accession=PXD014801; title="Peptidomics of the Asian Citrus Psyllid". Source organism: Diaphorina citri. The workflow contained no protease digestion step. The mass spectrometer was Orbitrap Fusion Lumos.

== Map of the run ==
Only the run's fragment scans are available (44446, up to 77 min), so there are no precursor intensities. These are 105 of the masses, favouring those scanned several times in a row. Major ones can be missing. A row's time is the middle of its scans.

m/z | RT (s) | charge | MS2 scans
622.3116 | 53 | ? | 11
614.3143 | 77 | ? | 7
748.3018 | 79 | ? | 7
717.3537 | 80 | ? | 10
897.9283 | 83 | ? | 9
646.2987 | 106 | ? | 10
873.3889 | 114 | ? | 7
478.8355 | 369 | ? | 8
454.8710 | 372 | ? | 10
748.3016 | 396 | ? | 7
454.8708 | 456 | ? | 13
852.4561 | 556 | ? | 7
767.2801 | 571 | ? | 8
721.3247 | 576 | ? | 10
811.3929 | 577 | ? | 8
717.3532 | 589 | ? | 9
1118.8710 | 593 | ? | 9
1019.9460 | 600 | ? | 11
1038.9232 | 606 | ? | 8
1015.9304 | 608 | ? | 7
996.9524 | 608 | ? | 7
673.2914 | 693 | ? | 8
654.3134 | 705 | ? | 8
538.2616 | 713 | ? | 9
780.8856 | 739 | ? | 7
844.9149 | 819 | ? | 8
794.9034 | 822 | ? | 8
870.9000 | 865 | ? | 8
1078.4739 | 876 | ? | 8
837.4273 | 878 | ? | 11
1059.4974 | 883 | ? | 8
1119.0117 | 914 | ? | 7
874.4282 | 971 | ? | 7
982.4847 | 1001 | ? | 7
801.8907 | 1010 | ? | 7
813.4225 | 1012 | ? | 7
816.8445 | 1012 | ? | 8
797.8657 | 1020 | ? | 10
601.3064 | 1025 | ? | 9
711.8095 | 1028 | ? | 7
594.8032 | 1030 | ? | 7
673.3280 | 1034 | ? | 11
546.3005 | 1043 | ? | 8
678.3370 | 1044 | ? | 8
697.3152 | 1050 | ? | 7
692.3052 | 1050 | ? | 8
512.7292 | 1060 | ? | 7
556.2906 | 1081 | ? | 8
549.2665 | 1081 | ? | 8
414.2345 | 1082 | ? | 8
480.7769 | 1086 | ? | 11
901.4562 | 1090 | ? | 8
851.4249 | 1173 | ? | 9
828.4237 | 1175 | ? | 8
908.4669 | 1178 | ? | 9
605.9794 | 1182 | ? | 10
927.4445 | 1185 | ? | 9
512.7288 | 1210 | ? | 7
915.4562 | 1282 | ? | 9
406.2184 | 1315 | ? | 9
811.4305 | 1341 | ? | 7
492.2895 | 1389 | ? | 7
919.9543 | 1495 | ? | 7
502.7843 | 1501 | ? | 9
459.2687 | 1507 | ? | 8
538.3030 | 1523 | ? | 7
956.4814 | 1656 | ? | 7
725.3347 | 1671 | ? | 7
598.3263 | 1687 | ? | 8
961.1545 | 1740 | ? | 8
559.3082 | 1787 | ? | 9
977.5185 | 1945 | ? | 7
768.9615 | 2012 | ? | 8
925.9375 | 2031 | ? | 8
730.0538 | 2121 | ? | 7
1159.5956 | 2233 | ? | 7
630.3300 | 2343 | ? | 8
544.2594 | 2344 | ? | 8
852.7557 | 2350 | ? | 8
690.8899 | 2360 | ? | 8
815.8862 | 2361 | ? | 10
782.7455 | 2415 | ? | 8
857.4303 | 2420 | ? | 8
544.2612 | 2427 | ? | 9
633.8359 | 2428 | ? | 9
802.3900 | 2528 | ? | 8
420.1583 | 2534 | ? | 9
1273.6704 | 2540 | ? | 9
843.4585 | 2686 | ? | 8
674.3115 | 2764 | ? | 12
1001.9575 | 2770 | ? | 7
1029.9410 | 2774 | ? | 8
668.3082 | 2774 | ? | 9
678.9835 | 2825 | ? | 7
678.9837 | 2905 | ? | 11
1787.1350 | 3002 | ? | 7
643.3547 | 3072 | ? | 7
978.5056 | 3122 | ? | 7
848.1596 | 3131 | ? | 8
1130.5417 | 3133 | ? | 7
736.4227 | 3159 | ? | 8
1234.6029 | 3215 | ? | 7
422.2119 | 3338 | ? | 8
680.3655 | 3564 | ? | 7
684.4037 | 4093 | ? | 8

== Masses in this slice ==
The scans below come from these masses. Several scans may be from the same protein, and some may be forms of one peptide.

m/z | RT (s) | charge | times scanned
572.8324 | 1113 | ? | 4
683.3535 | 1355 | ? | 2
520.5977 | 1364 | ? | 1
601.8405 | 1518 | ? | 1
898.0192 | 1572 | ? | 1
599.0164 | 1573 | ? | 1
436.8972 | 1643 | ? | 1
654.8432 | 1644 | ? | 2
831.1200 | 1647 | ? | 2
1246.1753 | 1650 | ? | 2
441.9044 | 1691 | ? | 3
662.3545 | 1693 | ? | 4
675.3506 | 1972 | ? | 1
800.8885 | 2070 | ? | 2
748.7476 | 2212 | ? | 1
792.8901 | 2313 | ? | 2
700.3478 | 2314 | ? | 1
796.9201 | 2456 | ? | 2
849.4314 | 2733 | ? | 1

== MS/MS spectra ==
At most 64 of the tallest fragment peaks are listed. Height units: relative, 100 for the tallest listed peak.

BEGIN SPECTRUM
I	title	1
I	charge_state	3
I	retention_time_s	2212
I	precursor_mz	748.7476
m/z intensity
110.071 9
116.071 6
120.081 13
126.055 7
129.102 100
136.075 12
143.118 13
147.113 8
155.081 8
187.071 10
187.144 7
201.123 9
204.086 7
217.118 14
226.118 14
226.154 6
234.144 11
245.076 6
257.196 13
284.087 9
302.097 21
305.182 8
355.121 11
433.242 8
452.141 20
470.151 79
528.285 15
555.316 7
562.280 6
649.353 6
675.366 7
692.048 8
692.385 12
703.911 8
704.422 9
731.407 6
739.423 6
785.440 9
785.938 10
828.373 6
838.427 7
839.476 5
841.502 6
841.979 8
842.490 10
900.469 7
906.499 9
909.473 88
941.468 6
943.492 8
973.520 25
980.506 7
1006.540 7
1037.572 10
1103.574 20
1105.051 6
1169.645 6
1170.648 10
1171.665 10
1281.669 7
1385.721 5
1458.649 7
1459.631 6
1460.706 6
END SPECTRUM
Rank 1: GIKKPQERGDLIAYLEQASK (prob. 99%)
Explained peaks:
  147.11 y1
  234.14 y2
  305.18 y3
  433.24 y4
  562.28 y5
  675.37 y6
  838.43 y7
  909.47 y8
  973.52 y17^2
  649.35 y17^3
  1037.57 y18^2
  692.05 y18^3
  555.32 b10^2
  703.91 b13^2
  785.44 b14^2
  841.98 b15^2
  906.50 b16^2
  129.10 y1-H2O
  217.12 y2-NH3
  900.47 y16-H2O^2
  143.12 a2
  136.08 Y immonium
  692.39 y18^3 13C
  785.94 b14^2 13C

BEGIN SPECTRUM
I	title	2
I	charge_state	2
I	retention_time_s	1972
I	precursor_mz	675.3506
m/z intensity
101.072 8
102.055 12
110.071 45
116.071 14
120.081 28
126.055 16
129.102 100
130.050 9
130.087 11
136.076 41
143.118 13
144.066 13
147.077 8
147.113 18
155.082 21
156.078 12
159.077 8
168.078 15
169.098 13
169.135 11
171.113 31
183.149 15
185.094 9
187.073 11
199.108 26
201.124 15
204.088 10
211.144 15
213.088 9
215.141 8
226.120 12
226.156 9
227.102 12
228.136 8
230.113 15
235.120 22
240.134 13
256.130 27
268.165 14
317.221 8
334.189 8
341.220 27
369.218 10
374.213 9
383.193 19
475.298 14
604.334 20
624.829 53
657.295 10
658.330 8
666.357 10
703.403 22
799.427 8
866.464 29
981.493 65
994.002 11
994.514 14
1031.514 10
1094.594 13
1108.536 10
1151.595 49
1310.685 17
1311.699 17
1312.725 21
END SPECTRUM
Rank 1: TPGIDYVESAGLK (prob. 99%)
Explained peaks:
  147.11 y1
  317.22 y3
  604.33 y6
  703.40 y7
  866.46 y8
  981.49 y9
  1151.60 y11
  624.83 y12^2
  199.11 b2
  256.13 b3
  369.22 b4
  129.10 y1-H2O
  130.09 y1-NH3
  171.11 a2
  228.14 a3
  341.22 a4
  666.36 p-H2O^2
  268.17 internal PGI
  383.19 internal PGID
  102.06 E immonium
  136.08 Y immonium

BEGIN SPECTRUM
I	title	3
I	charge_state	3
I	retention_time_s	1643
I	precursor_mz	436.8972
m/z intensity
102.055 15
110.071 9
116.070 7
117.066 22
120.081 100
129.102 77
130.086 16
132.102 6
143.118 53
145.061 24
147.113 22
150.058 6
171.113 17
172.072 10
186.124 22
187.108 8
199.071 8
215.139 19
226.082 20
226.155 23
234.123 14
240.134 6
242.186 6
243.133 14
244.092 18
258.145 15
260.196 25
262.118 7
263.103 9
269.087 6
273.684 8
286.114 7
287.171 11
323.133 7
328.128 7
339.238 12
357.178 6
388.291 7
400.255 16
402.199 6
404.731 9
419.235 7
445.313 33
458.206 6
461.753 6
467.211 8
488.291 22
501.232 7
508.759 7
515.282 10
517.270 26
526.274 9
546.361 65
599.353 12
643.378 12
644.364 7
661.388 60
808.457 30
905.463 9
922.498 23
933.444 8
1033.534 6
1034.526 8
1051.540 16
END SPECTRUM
Rank 1: SGIENFDTGKLK (prob. 99%)
Explained peaks:
  147.11 y1
  260.20 y2
  388.29 y3
  445.31 y4
  546.36 y5
  273.68 y5^2
  661.39 y6
  808.46 y7
  404.73 y7^2
  922.50 y8
  461.75 y8^2
  1051.54 y9
  526.27 y9^2
  145.06 b2
  258.15 b3
  501.23 b5
  129.10 y1-H2O
  130.09 y1-NH3
  242.19 y2-H2O
  643.38 y6-H2O
  644.36 y6-NH3
  1033.53 y9-H2O
  517.27 y9-H2O^2
  240.13 b3-H2O
  117.07 a2
  143.12 internal GI-CO
  171.11 internal GI
  186.12 internal GK
  215.14 internal IE-CO
  226.08 internal EN-H2O
  234.12 internal NF-CO
  243.13 internal IE
  244.09 internal EN
  262.12 internal NF
  263.10 internal FD
  287.17 internal TGK
  357.18 internal IEN
  400.26 internal TGKL
  402.20 internal DTGK
  102.06 E immonium
  120.08 F immonium

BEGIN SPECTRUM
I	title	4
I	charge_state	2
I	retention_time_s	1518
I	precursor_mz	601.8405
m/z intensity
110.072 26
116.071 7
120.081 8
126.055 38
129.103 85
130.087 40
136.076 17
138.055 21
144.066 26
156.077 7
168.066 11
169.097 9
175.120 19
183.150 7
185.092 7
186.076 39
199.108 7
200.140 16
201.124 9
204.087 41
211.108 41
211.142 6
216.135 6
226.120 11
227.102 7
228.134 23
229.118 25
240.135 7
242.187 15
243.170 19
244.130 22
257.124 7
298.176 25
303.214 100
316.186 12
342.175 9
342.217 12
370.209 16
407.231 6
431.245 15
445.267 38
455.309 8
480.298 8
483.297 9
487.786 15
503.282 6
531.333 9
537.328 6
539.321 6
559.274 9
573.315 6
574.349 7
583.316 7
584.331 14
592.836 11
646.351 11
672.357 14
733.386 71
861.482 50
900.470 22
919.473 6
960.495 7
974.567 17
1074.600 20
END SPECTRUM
Rank 1: [+42.0106]-SVLKSDIDKR (prob. 99%)
Explained peaks:
  175.12 y1
  303.21 y2
  646.35 y5
  733.39 y6
  861.48 y7
  431.25 y7^2
  974.57 y8
  487.79 y8^2
  229.12 b2
  672.36 b6
  900.47 b8
  211.11 b2-H2O
  539.32 b5-H2O
  201.12 a2
  592.84 p-H2O^2

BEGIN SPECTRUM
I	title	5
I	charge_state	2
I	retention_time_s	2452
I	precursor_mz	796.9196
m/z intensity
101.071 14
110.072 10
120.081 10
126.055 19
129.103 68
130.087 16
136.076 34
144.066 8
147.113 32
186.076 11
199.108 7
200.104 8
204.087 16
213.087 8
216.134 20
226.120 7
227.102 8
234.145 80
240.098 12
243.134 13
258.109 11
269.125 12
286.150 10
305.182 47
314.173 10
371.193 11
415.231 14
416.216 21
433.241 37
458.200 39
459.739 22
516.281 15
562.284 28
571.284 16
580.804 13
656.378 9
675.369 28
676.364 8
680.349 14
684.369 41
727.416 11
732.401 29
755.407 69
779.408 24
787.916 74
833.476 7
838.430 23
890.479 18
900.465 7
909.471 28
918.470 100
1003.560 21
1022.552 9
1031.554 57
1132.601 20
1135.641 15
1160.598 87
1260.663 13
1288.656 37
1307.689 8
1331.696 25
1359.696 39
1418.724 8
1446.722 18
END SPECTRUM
Against scan 1, this peptide measures about 651.40 Da lighter. Shared peaks include scan 1's y1, y2, y3, y4, y5, y6, y7 and y8. Moved by the same mass, divided by the ion's charge: that scan's b14^2 to 459.74 (b8^2 here), b15^2 to 516.28 (b9^2 here), b16^2 to 580.80 (b10^2 here).
Rank 1: ERGDLIAYLEQASK (prob. 99%)
Explained peaks:
  147.11 y1
  234.15 y2
  305.18 y3
  433.24 y4
  562.28 y5
  675.37 y6
  838.43 y7
  909.47 y8
  1022.55 y9
  1135.64 y10
  1307.69 y12
  732.40 y13^2
  286.15 b2
  458.20 b4
  571.28 b5
  684.37 b6
  755.41 b7
  918.47 b8
  459.74 b8^2
  1031.55 b9
  516.28 b9^2
  1160.60 b10
  580.80 b10^2
  1288.66 b11
  1359.70 b12
  680.35 b12^2
  1446.72 b13
  129.10 y1-H2O
  130.09 y1-NH3
  216.13 y2-H2O
  415.23 y4-H2O
  416.22 y4-NH3
  269.13 b2-NH3
  900.47 b8-H2O
  656.38 a6
  727.42 a7
  890.48 a8
  1003.56 a9
  1132.60 a10
  1260.66 a11
  1331.70 a12
  1418.72 a13
  787.92 p-H2O^2
  200.10 internal QA
  240.10 internal EQ-H2O
  243.13 internal LE
  258.11 internal EQ
  371.19 internal LEQ
  101.07 Q immonium
  136.08 Y immonium

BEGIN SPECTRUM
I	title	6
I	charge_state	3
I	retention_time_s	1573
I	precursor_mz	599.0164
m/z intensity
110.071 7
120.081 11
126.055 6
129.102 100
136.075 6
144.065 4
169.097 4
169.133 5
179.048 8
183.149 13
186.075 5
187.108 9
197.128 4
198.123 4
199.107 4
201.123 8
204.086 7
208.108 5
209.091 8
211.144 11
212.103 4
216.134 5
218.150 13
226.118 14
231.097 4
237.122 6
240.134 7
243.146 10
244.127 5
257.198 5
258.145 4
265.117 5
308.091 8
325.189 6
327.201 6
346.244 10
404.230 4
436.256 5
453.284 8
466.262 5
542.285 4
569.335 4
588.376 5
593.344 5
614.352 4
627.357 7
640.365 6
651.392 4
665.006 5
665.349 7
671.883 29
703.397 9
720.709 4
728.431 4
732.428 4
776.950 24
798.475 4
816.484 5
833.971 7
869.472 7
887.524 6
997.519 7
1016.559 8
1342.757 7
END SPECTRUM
Rank 1: KNPLPTKEAIDLEKKA (prob. 99%)
Explained peaks:
  218.15 y2
  346.24 y3
  588.38 y5
  703.40 y6
  816.48 y7
  887.52 y8
  1016.56 y9
  1342.76 y12
  671.88 y12^2
  728.43 y13^2
  776.95 y14^2
  833.97 y15^2
  243.15 b2
  453.28 b4
  651.39 b6
  201.12 y2-NH3
  798.48 y7-H2O
  614.35 y11-H2O^2
  226.12 b2-NH3
  436.26 b4-NH3
  593.34 p-NH3^3
  325.19 internal NPL
  327.20 internal PTK
  640.37 internal PTKEAI

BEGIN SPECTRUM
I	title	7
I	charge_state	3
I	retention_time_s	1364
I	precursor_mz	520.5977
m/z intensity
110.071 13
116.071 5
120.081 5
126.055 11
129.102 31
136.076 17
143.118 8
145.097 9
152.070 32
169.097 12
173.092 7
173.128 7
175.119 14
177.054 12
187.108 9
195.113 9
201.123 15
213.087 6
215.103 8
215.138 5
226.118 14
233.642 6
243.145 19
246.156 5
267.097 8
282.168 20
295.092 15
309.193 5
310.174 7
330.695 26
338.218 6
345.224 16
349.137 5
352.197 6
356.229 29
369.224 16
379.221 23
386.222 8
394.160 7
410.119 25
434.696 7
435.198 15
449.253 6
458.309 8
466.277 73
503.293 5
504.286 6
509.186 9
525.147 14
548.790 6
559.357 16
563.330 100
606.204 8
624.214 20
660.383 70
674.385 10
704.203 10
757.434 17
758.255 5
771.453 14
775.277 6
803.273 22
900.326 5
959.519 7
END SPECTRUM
Rank 1: ATYQHSTPDTLVAR (prob. 99%)
Explained peaks:
  175.12 y1
  246.16 y2
  345.22 y3
  458.31 y4
  559.36 y5
  674.39 y6
  386.22 y7^2
  959.52 y9
  548.79 y10^2
  173.09 b2
  435.20 b8-NH3^2
  145.10 a2
  110.07 H immonium
  136.08 Y immonium

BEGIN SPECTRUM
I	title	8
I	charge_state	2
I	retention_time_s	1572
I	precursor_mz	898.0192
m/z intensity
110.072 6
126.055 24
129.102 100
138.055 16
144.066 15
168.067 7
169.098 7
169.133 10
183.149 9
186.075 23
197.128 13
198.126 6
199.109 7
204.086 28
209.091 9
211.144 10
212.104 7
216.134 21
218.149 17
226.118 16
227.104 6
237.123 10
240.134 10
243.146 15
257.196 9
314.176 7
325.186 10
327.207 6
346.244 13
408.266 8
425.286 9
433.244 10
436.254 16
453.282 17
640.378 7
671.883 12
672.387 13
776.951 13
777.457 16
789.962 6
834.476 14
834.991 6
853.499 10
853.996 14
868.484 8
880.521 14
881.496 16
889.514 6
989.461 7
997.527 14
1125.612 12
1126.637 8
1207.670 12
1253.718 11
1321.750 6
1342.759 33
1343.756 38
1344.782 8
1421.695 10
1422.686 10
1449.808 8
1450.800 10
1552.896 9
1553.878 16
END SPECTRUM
Same neutral mass as scan 6, at another charge and at about the same time. The peaks in common include scan 6's b2, b4, y2, y3, y12, y12^2 and y14^2.
Rank 1: KNPLPTKEAIDLEKKA (prob. 90%)
Explained peaks:
  218.15 y2
  346.24 y3
  1342.76 y12
  671.88 y12^2
  1552.90 y14
  776.95 y14^2
  243.15 b2
  453.28 b4
  1207.67 b11
  1449.81 b13
  853.50 b15^2
  226.12 b2-NH3
  436.25 b4-NH3
  425.29 a4
  889.51 p-NH3^2
  325.19 internal NPL
  672.39 y12^2 13C
  777.46 y14^2 13C
  854.00 b15^2 13C
  1343.76 y12 13C
  1450.80 b13 13C

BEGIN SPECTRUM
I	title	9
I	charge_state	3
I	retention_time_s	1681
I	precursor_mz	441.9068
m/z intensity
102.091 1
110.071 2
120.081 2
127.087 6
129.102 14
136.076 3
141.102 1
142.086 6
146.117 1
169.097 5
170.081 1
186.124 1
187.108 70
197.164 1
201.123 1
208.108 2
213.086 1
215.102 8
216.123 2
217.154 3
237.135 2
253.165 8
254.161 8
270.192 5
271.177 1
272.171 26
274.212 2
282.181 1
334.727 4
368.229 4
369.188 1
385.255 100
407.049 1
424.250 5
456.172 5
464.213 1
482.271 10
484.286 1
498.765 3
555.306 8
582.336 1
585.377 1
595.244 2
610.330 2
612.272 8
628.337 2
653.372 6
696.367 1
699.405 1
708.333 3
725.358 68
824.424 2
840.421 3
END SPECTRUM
Rank 1: DVLRPDQDPRI (prob. 98%)
Explained peaks:
  385.26 y3
  628.34 y5
  840.42 y7
  498.77 y8^2
  555.31 y9^2
  215.10 b2
  484.29 b4
  696.37 b6
  824.42 b7
  270.19 y2-H2O
  271.18 y2-NH3
  368.23 y3-NH3
  482.27 y4-H2O
  610.33 y5-H2O
  725.36 y6-H2O
  187.11 a2
  213.09 internal PD
  254.16 internal RP
  369.19 internal RPD
  456.17 internal PDQD

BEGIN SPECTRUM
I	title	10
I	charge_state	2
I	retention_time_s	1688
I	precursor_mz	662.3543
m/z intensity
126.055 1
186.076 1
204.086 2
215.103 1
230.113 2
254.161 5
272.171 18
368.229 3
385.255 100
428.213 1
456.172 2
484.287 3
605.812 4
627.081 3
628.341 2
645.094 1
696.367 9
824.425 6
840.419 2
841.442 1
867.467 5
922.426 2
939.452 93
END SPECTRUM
Same neutral mass as scan 9, in a different charge state and at about the same time. Recurring here: that scan's b2, b4, b6, b7, y3, y5 and y7.
Rank 1: DVLRPDQDPRI (prob. 98%)
Explained peaks:
  385.26 y3
  628.34 y5
  840.42 y7
  215.10 b2
  484.29 b4
  696.37 b6
  824.43 b7
  939.45 b8
  368.23 y3-NH3
  922.43 b8-NH3
  254.16 internal RP
  456.17 internal PDQD

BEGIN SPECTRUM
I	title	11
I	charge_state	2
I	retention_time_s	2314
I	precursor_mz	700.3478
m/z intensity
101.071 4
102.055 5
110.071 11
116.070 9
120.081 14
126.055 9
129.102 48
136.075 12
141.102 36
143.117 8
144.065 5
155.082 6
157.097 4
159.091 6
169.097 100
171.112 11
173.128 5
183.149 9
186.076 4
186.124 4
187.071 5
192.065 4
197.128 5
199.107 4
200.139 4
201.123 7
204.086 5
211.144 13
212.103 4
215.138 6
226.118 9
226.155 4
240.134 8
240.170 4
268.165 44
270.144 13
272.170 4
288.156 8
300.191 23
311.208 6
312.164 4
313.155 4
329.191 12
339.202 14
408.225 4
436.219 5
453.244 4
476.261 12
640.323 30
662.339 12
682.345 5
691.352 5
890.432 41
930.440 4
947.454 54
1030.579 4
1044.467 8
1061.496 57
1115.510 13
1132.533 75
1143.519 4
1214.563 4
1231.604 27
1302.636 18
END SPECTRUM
Rank 1: PAVANGPMWFGPR (prob. 99%)
Explained peaks:
  272.17 y2
  329.19 y3
  476.26 y4
  662.34 y5
  890.43 y7
  947.45 y8
  1061.50 y9
  1132.53 y10
  1231.60 y11
  1302.64 y12
  169.10 b2
  268.17 b3
  339.20 b4
  453.24 b5
  312.16 y3-NH3
  1044.47 y9-NH3
  1115.51 y10-NH3
  436.22 b5-NH3
  141.10 a2
  240.17 a3
  311.21 a4
  143.12 internal AV-CO
  155.08 internal GP
  171.11 internal AV
  120.08 F immonium
  159.09 W immonium

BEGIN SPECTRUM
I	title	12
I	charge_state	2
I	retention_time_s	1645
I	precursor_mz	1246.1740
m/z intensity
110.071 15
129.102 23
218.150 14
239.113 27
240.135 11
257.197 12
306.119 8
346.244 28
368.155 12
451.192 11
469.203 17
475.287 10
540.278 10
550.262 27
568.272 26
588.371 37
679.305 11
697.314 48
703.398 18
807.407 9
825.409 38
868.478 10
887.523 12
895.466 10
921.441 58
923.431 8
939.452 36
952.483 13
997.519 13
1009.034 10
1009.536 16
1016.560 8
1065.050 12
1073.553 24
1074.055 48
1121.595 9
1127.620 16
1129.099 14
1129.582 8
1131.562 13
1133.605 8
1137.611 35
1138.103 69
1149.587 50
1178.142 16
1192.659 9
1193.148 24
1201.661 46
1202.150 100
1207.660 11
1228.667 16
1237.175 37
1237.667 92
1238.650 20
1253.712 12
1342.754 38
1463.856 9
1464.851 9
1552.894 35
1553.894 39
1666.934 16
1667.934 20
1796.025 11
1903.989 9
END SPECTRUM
Against scan 6, this peptide measures about 696.31 Da heavier. The peaks in common include that scan's y2, y3, y5, y6, y8, y9 and y12. Shifted by that mass: that scan's b2 to 939.45 (b8 here), b4 to 1149.59 (b10 here).
Rank 1: HTETVEKNPLPTKEAIDLEKKA (prob. 99%)
Explained peaks:
  218.15 y2
  346.24 y3
  475.29 y4
  588.37 y5
  703.40 y6
  887.52 y8
  1016.56 y9
  1342.75 y12
  1552.89 y14
  1666.93 y15
  239.11 b2
  368.16 b3
  469.20 b4
  568.27 b5
  697.31 b6
  825.41 b7
  939.45 b8
  1149.59 b10
  1903.99 b17
  952.48 b17^2
  1009.03 b18^2
  1073.55 b19^2
  1137.61 b20^2
  1127.62 y10-NH3
  1228.67 y11-NH3
  451.19 b4-H2O
  550.26 b5-H2O
  679.31 b6-H2O
  921.44 b8-H2O
  1065.05 b19-NH3^2
  540.28 a5
  1121.60 a10
  1237.18 p-H2O^2
  1237.67 p-NH3^2
  257.20 internal KK
  110.07 H immonium
  1009.54 b18^2 13C
  1074.06 b19^2 13C
  1138.10 b20^2 13C
  1553.89 y14 13C
  1667.93 y15 13C

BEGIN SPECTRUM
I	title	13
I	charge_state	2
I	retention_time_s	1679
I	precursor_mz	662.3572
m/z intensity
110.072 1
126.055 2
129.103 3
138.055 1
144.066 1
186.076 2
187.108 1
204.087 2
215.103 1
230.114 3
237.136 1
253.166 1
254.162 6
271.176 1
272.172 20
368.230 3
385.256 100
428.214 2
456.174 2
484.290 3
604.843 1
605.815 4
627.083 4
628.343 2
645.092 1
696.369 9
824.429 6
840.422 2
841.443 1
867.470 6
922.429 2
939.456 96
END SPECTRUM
Same neutral mass as scan 9, in a different charge state and at about the same time. Recurring here: that scan's b2, b4, b6, b7, y3, y5 and y7.
Rank 1: DVLRPDQDPRI (prob. 95%)
Explained peaks:
  385.26 y3
  628.34 y5
  840.42 y7
  604.84 y10^2
  215.10 b2
  484.29 b4
  696.37 b6
  824.43 b7
  939.46 b8
  271.18 y2-NH3
  368.23 y3-NH3
  922.43 b8-NH3
  187.11 a2
  254.16 internal RP
  456.17 internal PDQD

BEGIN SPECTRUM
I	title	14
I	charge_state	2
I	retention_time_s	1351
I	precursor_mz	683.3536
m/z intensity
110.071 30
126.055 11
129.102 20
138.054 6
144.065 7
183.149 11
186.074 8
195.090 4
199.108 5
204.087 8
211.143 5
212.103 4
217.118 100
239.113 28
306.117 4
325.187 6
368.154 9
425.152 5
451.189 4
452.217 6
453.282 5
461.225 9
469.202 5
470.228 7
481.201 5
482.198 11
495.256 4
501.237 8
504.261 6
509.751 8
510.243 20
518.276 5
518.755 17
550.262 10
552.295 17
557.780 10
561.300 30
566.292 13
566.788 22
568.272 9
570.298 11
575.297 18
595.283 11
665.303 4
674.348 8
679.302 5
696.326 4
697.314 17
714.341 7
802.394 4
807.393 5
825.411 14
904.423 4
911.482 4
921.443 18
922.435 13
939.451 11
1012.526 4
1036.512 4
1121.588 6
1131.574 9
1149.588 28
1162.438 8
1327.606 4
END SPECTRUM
Relative to scan 12, the neutral mass is about 1125.64 Da lighter. Shared peaks include that scan's b2, b3, b4, b5, b6, b7, b8 and b10. Shifted by that mass: scan 12's y12 to 217.12 (y2 here).
Rank 1: HTETVEKNPLPT (prob. 99%)
Explained peaks:
  217.12 y2
  239.11 b2
  368.15 b3
  469.20 b4
  568.27 b5
  697.31 b6
  825.41 b7
  939.45 b8
  470.23 b8^2
  1036.51 b9
  518.76 b9^2
  1149.59 b10
  575.30 b10^2
  199.11 y2-H2O
  451.19 b4-H2O
  550.26 b5-H2O
  679.30 b6-H2O
  807.39 b7-H2O
  921.44 b8-H2O
  461.23 b8-H2O^2
  509.75 b9-H2O^2
  510.24 b9-NH3^2
  1131.57 b10-H2O
  566.29 b10-H2O^2
  566.79 b10-NH3^2
  1121.59 a10
  674.35 p-H2O^2
  183.15 internal PL-CO
  211.14 internal PL
  212.10 internal NP
  325.19 internal NPL
  453.28 internal KNPL
  110.07 H immonium

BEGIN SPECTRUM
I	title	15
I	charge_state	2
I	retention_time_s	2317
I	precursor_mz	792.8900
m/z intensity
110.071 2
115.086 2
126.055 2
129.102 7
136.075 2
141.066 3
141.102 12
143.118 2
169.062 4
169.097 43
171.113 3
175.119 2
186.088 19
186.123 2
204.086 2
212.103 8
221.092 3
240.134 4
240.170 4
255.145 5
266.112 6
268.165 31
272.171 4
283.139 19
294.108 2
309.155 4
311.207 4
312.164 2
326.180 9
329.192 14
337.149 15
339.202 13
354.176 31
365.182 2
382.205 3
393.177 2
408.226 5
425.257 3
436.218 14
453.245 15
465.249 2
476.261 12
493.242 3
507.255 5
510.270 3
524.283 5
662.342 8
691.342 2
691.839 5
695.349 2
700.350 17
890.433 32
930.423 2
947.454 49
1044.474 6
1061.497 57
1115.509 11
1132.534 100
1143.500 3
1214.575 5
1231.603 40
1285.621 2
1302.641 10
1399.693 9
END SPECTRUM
Against scan 11, this peptide measures about 185.08 Da heavier. The peaks in common include scan 11's y4, y5, y7, y8, y9, y10, y11 and y12. Shifted by that mass: scan 11's b2 to 354.18 (b4 here), b3 to 453.25 (b5 here), b4 to 524.28 (b6 here).
Rank 1: ANPAVANGPMWFGPR (prob. 98%)
Explained peaks:
  175.12 y1
  272.17 y2
  329.19 y3
  476.26 y4
  662.34 y5
  890.43 y7
  947.45 y8
  1061.50 y9
  1132.53 y10
  1231.60 y11
  1302.64 y12
  1399.69 y13
  700.35 y13^2
  186.09 b2
  283.14 b3
  354.18 b4
  453.25 b5
  524.28 b6
  695.35 b8
  312.16 y3-NH3
  930.42 y8-NH3
  1044.47 y9-NH3
  1115.51 y10-NH3
  1214.58 y11-NH3
  1285.62 y12-NH3
  691.84 y13-NH3^2
  169.06 b2-NH3
  266.11 b3-NH3
  337.15 b4-NH3
  436.22 b5-NH3
  507.26 b6-NH3
  255.15 a3
  326.18 a4
  141.10 internal PA-CO
  143.12 internal AV-CO
  169.10 internal PA
  171.11 internal AV
  212.10 internal NP
  268.17 internal PAV
  339.20 internal PAVA
  382.21 internal NPAV
  510.27 internal PAVANG

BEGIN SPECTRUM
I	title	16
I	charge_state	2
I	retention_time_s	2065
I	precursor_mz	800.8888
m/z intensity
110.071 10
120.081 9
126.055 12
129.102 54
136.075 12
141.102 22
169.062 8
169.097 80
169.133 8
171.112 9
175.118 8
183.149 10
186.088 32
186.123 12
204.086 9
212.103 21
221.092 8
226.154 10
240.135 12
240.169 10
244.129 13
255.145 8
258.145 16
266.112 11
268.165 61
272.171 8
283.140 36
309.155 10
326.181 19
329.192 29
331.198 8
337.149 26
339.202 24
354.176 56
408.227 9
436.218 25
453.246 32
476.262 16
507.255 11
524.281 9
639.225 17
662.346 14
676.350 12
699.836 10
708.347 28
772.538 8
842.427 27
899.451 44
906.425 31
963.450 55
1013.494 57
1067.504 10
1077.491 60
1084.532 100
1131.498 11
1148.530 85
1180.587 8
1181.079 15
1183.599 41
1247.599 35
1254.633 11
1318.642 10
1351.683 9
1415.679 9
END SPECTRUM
Compared with scan 15, this peptide measures about 16.00 Da heavier. Recurring here: scan 15's b4, b5, b6, y1, y2, y3, y4 and y5. Moved by the same mass: scan 15's y7 to 906.43, y8 to 963.45, y9 to 1077.49, y10 to 1148.53, y11 to 1247.60.
Rank 1: ANPAVANGPM[+15.9949]WFGPR (prob. 98%)
Explained peaks:
  175.12 y1
  272.17 y2
  329.19 y3
  476.26 y4
  662.35 y5
  906.43 y7
  963.45 y8
  1077.49 y9
  1148.53 y10
  1247.60 y11
  1318.64 y12
  1415.68 y13
  708.35 y13^2
  186.09 b2
  283.14 b3
  354.18 b4
  453.25 b5
  524.28 b6
  842.43 y7-CH4SO
  899.45 y8-CH4SO
  1013.49 y9-CH4SO
  1084.53 y10-CH4SO
  1131.50 y10-NH3
  1183.60 y11-CH4SO
  1254.63 y12-CH4SO
  1351.68 y13-CH4SO
  676.35 y13-CH4SO^2
  699.84 y13-NH3^2
  169.06 b2-NH3
  266.11 b3-NH3
  337.15 b4-NH3
  436.22 b5-NH3
  507.26 b6-NH3
  255.15 a3
  326.18 a4
  141.10 internal PA-CO
  169.10 internal PA
  171.11 internal AV
  212.10 internal NP
  268.17 internal PAV
  339.20 internal PAVA
  120.08 F immonium

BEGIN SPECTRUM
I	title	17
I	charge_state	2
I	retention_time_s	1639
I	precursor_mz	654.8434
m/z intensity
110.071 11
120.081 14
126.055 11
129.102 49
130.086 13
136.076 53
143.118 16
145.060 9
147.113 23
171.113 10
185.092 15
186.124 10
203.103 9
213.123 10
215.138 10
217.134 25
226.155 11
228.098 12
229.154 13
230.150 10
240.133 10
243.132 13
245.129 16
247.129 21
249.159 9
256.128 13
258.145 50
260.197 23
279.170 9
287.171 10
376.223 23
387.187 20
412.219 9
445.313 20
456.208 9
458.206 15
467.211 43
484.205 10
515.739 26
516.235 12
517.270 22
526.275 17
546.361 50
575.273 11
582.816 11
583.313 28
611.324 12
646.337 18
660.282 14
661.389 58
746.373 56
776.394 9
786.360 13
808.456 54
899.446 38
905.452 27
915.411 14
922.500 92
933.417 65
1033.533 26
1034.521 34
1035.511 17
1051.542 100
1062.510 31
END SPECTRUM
Same neutral mass as scan 3, at another charge and at about the same time. The peaks in common include scan 3's y2, y4, y5, y6, y7, y8, y9 and y9^2.
Rank 1: SGIENFDTGKLK (prob. 99%)
Explained peaks:
  147.11 y1
  260.20 y2
  445.31 y4
  546.36 y5
  661.39 y6
  808.46 y7
  922.50 y8
  1051.54 y9
  526.28 y9^2
  582.82 y10^2
  611.32 y11^2
  145.06 b2
  258.15 b3
  387.19 b4
  129.10 y1-H2O
  130.09 y1-NH3
  1033.53 y9-H2O
  1034.52 y9-NH3
  517.27 y9-H2O^2
  240.13 b3-H2O
  484.21 b5-NH3
  230.15 a3
  143.12 internal GI-CO
  171.11 internal GI
  186.12 internal GK
  215.14 internal IE-CO
  243.13 internal IE
  287.17 internal TGK
  120.08 F immonium

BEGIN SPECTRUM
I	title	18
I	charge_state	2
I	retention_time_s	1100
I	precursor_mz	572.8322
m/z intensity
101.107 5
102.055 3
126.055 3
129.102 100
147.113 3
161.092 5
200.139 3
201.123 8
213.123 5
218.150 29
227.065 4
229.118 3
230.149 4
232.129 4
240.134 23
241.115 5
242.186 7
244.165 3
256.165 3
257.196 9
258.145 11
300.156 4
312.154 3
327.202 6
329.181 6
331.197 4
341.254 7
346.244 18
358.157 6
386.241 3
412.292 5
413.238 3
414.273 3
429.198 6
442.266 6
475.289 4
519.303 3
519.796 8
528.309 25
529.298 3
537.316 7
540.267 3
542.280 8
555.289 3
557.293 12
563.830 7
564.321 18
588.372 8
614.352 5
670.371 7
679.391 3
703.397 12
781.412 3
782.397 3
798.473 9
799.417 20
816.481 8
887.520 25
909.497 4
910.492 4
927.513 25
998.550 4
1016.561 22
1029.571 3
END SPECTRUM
Compared with scan 8, this peptide measures about 650.37 Da lighter. Shared peaks include scan 8's y2 and y3. Moved by the same mass, divided by the ion's charge: that scan's b11 to 557.29 (b5 here), b13 to 799.42 (b7 here), b15^2 to 528.31 (b9^2 here).
Rank 1: KEAIDLEKKA (prob. 99%)
Explained peaks:
  218.15 y2
  346.24 y3
  475.29 y4
  588.37 y5
  703.40 y6
  816.48 y7
  887.52 y8
  1016.56 y9
  258.15 b2
  329.18 b3
  442.27 b4
  557.29 b5
  670.37 b6
  799.42 b7
  927.51 b8
  528.31 b9^2
  200.14 y2-H2O
  201.12 y2-NH3
  798.47 y7-H2O
  998.55 y9-H2O
  240.13 b2-H2O
  241.12 b2-NH3
  312.15 b3-NH3
  540.27 b5-NH3
  781.41 b7-H2O
  782.40 b7-NH3
  909.50 b8-H2O
  910.49 b8-NH3
  519.30 b9-H2O^2
  519.80 b9-NH3^2
  101.11 a1
  230.15 a2
  414.27 a4
  529.30 a5
  563.83 p-H2O^2
  564.32 p-NH3^2
  229.12 internal ID
  257.20 internal KK
  300.16 internal AID
  386.24 internal EKK
  413.24 internal AIDL
  429.20 internal EAID
  102.06 E immonium

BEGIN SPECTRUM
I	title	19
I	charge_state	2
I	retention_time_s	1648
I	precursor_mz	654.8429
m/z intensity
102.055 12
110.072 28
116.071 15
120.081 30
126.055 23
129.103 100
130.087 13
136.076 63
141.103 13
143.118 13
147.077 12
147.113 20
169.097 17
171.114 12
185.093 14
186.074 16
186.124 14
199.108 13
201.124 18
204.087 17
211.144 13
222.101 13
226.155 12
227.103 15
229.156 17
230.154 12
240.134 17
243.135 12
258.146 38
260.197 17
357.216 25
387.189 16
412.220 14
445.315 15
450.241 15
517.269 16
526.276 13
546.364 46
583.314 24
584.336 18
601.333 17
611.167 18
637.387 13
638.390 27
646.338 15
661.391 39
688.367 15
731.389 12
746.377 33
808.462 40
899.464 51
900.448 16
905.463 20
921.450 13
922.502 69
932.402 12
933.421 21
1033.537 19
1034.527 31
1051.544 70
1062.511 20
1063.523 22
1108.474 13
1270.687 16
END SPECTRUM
The same precursor as scan 17 and at about the same time. The peaks in common include that scan's y2, y4, y5, y6, y7, y8, y9 and y9^2.
Rank 1: SGIENFDTGKLK (prob. 99%)
Explained peaks:
  147.11 y1
  260.20 y2
  445.32 y4
  546.36 y5
  661.39 y6
  808.46 y7
  922.50 y8
  1051.54 y9
  526.28 y9^2
  258.15 b3
  387.19 b4
  129.10 y1-H2O
  130.09 y1-NH3
  1033.54 y9-H2O
  1034.53 y9-NH3
  517.27 y9-H2O^2
  240.13 b3-H2O
  646.34 p-NH3^2
  102.06 E immonium
  120.08 F immonium

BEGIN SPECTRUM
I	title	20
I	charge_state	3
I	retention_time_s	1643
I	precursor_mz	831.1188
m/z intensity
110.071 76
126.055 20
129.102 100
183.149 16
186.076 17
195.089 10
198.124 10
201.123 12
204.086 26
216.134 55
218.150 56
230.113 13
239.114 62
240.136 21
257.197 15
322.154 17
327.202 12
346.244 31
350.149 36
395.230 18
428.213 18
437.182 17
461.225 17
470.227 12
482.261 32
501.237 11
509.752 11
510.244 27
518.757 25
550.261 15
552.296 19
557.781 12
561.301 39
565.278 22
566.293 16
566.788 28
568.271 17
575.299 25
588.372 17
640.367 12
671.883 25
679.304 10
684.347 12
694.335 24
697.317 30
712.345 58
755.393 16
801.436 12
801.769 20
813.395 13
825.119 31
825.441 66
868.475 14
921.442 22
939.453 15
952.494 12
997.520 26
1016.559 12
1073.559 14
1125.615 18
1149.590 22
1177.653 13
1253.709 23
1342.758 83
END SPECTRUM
The same neutral mass as scan 12, in a different charge state and at about the same time. The peaks in common include scan 12's b10, b17^2, b19^2, y2, y3, y5, y9 and y12.
Rank 1: HTETVEKNPLPTKEAIDLEKKA (prob. 99%)
Explained peaks:
  218.15 y2
  346.24 y3
  588.37 y5
  1016.56 y9
  1342.76 y12
  671.88 y12^2
  1177.65 y21^2
  239.11 b2
  568.27 b5
  697.32 b6
  939.45 b8
  470.23 b8^2
  518.76 b9^2
  1149.59 b10
  575.30 b10^2
  952.49 b17^2
  1073.56 b19^2
  201.12 y2-NH3
  350.15 b3-H2O
  550.26 b5-H2O
  679.30 b6-H2O
  921.44 b8-H2O
  461.23 b8-H2O^2
  509.75 b9-H2O^2
  510.24 b9-NH3^2
  566.29 b10-H2O^2
  566.79 b10-NH3^2
  825.12 p-H2O^3
  825.44 p-NH3^3
  257.20 internal KK
  327.20 internal PTK
  640.37 internal PTKEAI
  110.07 H immonium

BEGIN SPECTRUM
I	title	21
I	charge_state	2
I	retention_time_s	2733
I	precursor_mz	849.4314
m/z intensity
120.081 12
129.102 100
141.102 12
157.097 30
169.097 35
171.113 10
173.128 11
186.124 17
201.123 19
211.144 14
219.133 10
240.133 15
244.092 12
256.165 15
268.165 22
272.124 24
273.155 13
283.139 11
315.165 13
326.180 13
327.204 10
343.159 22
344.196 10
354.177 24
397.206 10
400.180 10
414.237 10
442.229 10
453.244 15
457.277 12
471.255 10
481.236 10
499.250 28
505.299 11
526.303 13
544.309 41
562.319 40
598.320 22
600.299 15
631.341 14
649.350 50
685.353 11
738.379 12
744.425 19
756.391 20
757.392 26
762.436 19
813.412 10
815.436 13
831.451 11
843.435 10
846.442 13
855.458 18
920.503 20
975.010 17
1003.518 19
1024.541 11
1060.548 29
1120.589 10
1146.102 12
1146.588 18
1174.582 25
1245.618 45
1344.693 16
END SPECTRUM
Compared with scan 15, this peptide measures about 113.08 Da heavier. Shared peaks include scan 15's b3, b4 and b5. Moved by the same mass: that scan's y7 to 1003.52 (y8 here), y8 to 1060.55 (y9 here), y9 to 1174.58 (y10 here), y10 to 1245.62 (y11 here), y11 to 1344.69 (y12 here).
Rank 1: ANPAVANGPMWFGPRL (prob. 90%)
Explained peaks:
  1003.52 y8
  1060.55 y9
  1174.58 y10
  1245.62 y11
  1344.69 y12
  283.14 b3
  354.18 b4
  453.24 b5
  326.18 a4
  120.08 F immonium

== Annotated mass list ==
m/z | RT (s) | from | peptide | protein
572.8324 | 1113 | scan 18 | KEAIDLEKKA | Thymosin beta (A0A1S4ES95)
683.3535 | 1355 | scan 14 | HTETVEKNPLPT | Thymosin beta (A0A1S4ES95)
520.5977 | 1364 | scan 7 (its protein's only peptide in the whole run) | ATYQHSTPDTLVAR | GAS2-like protein 3 (A0A3Q0J3F2) (rests on one peptide)
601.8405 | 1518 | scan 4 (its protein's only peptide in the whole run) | [+42.0106]-SVLKSDIDKR | Alpha-1,4 glucan phosphorylase (A0A1S4EG36) (rests on one peptide)
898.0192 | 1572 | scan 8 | KNPLPTKEAIDLEKKA | Thymosin beta (A0A1S4ES95)
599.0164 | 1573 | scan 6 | KNPLPTKEAIDLEKKA | Thymosin beta (A0A1S4ES95)
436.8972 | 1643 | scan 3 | SGIENFDTGKLK | Thymosin beta (A0A1S4ES95)
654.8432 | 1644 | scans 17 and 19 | SGIENFDTGKLK | Thymosin beta (A0A1S4ES95)
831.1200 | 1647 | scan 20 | HTETVEKNPLPTKEAIDLEKKA | Thymosin beta (A0A1S4ES95)
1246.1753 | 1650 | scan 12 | HTETVEKNPLPTKEAIDLEKKA | Thymosin beta (A0A1S4ES95)
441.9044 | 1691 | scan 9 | DVLRPDQDPRI | Neuropeptide PK (A0A2U9PFZ4)
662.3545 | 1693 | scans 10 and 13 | DVLRPDQDPRI | Neuropeptide PK (A0A2U9PFZ4)
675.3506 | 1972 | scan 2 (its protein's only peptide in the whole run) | TPGIDYVESAGLK | Titin homolog (A0A3Q0IYV6) (rests on one peptide)
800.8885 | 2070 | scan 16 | ANPAVANGPM[+15.9949]WFGPR | Neuropeptide PK (A0A2U9PFZ4)
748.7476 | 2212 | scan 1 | GIKKPQERGDLIAYLEQASK | Cytochrome c (A0A1S3CX88)
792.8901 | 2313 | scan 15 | ANPAVANGPMWFGPR | Neuropeptide PK (A0A2U9PFZ4)
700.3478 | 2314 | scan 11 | PAVANGPMWFGPR | Neuropeptide PK (A0A2U9PFZ4)
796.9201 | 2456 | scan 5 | ERGDLIAYLEQASK | Cytochrome c (A0A1S3CX88)
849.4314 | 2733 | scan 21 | ANPAVANGPMWFGPRL | Neuropeptide PK (A0A2U9PFZ4)

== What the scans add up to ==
- Scans 1 and 5: 2 peptides of Cytochrome c (LOC103507048, A0A1S3CX88). These scans cover residues 89-108 of its 108 residues.
- Scans 3, 6, 8, 12, 14, 17, 18, 19 and 20: 5 peptides of Thymosin beta (LOC103524312, A0A1S4ES95). These scans cover residues 74-107 of its 107 residues.
- Scans 9, 10, 11, 13, 15, 16 and 21: 4 peptides of Neuropeptide PK (A0A2U9PFZ4). These scans cover residues 68-83 and 186-196 of its 200 residues.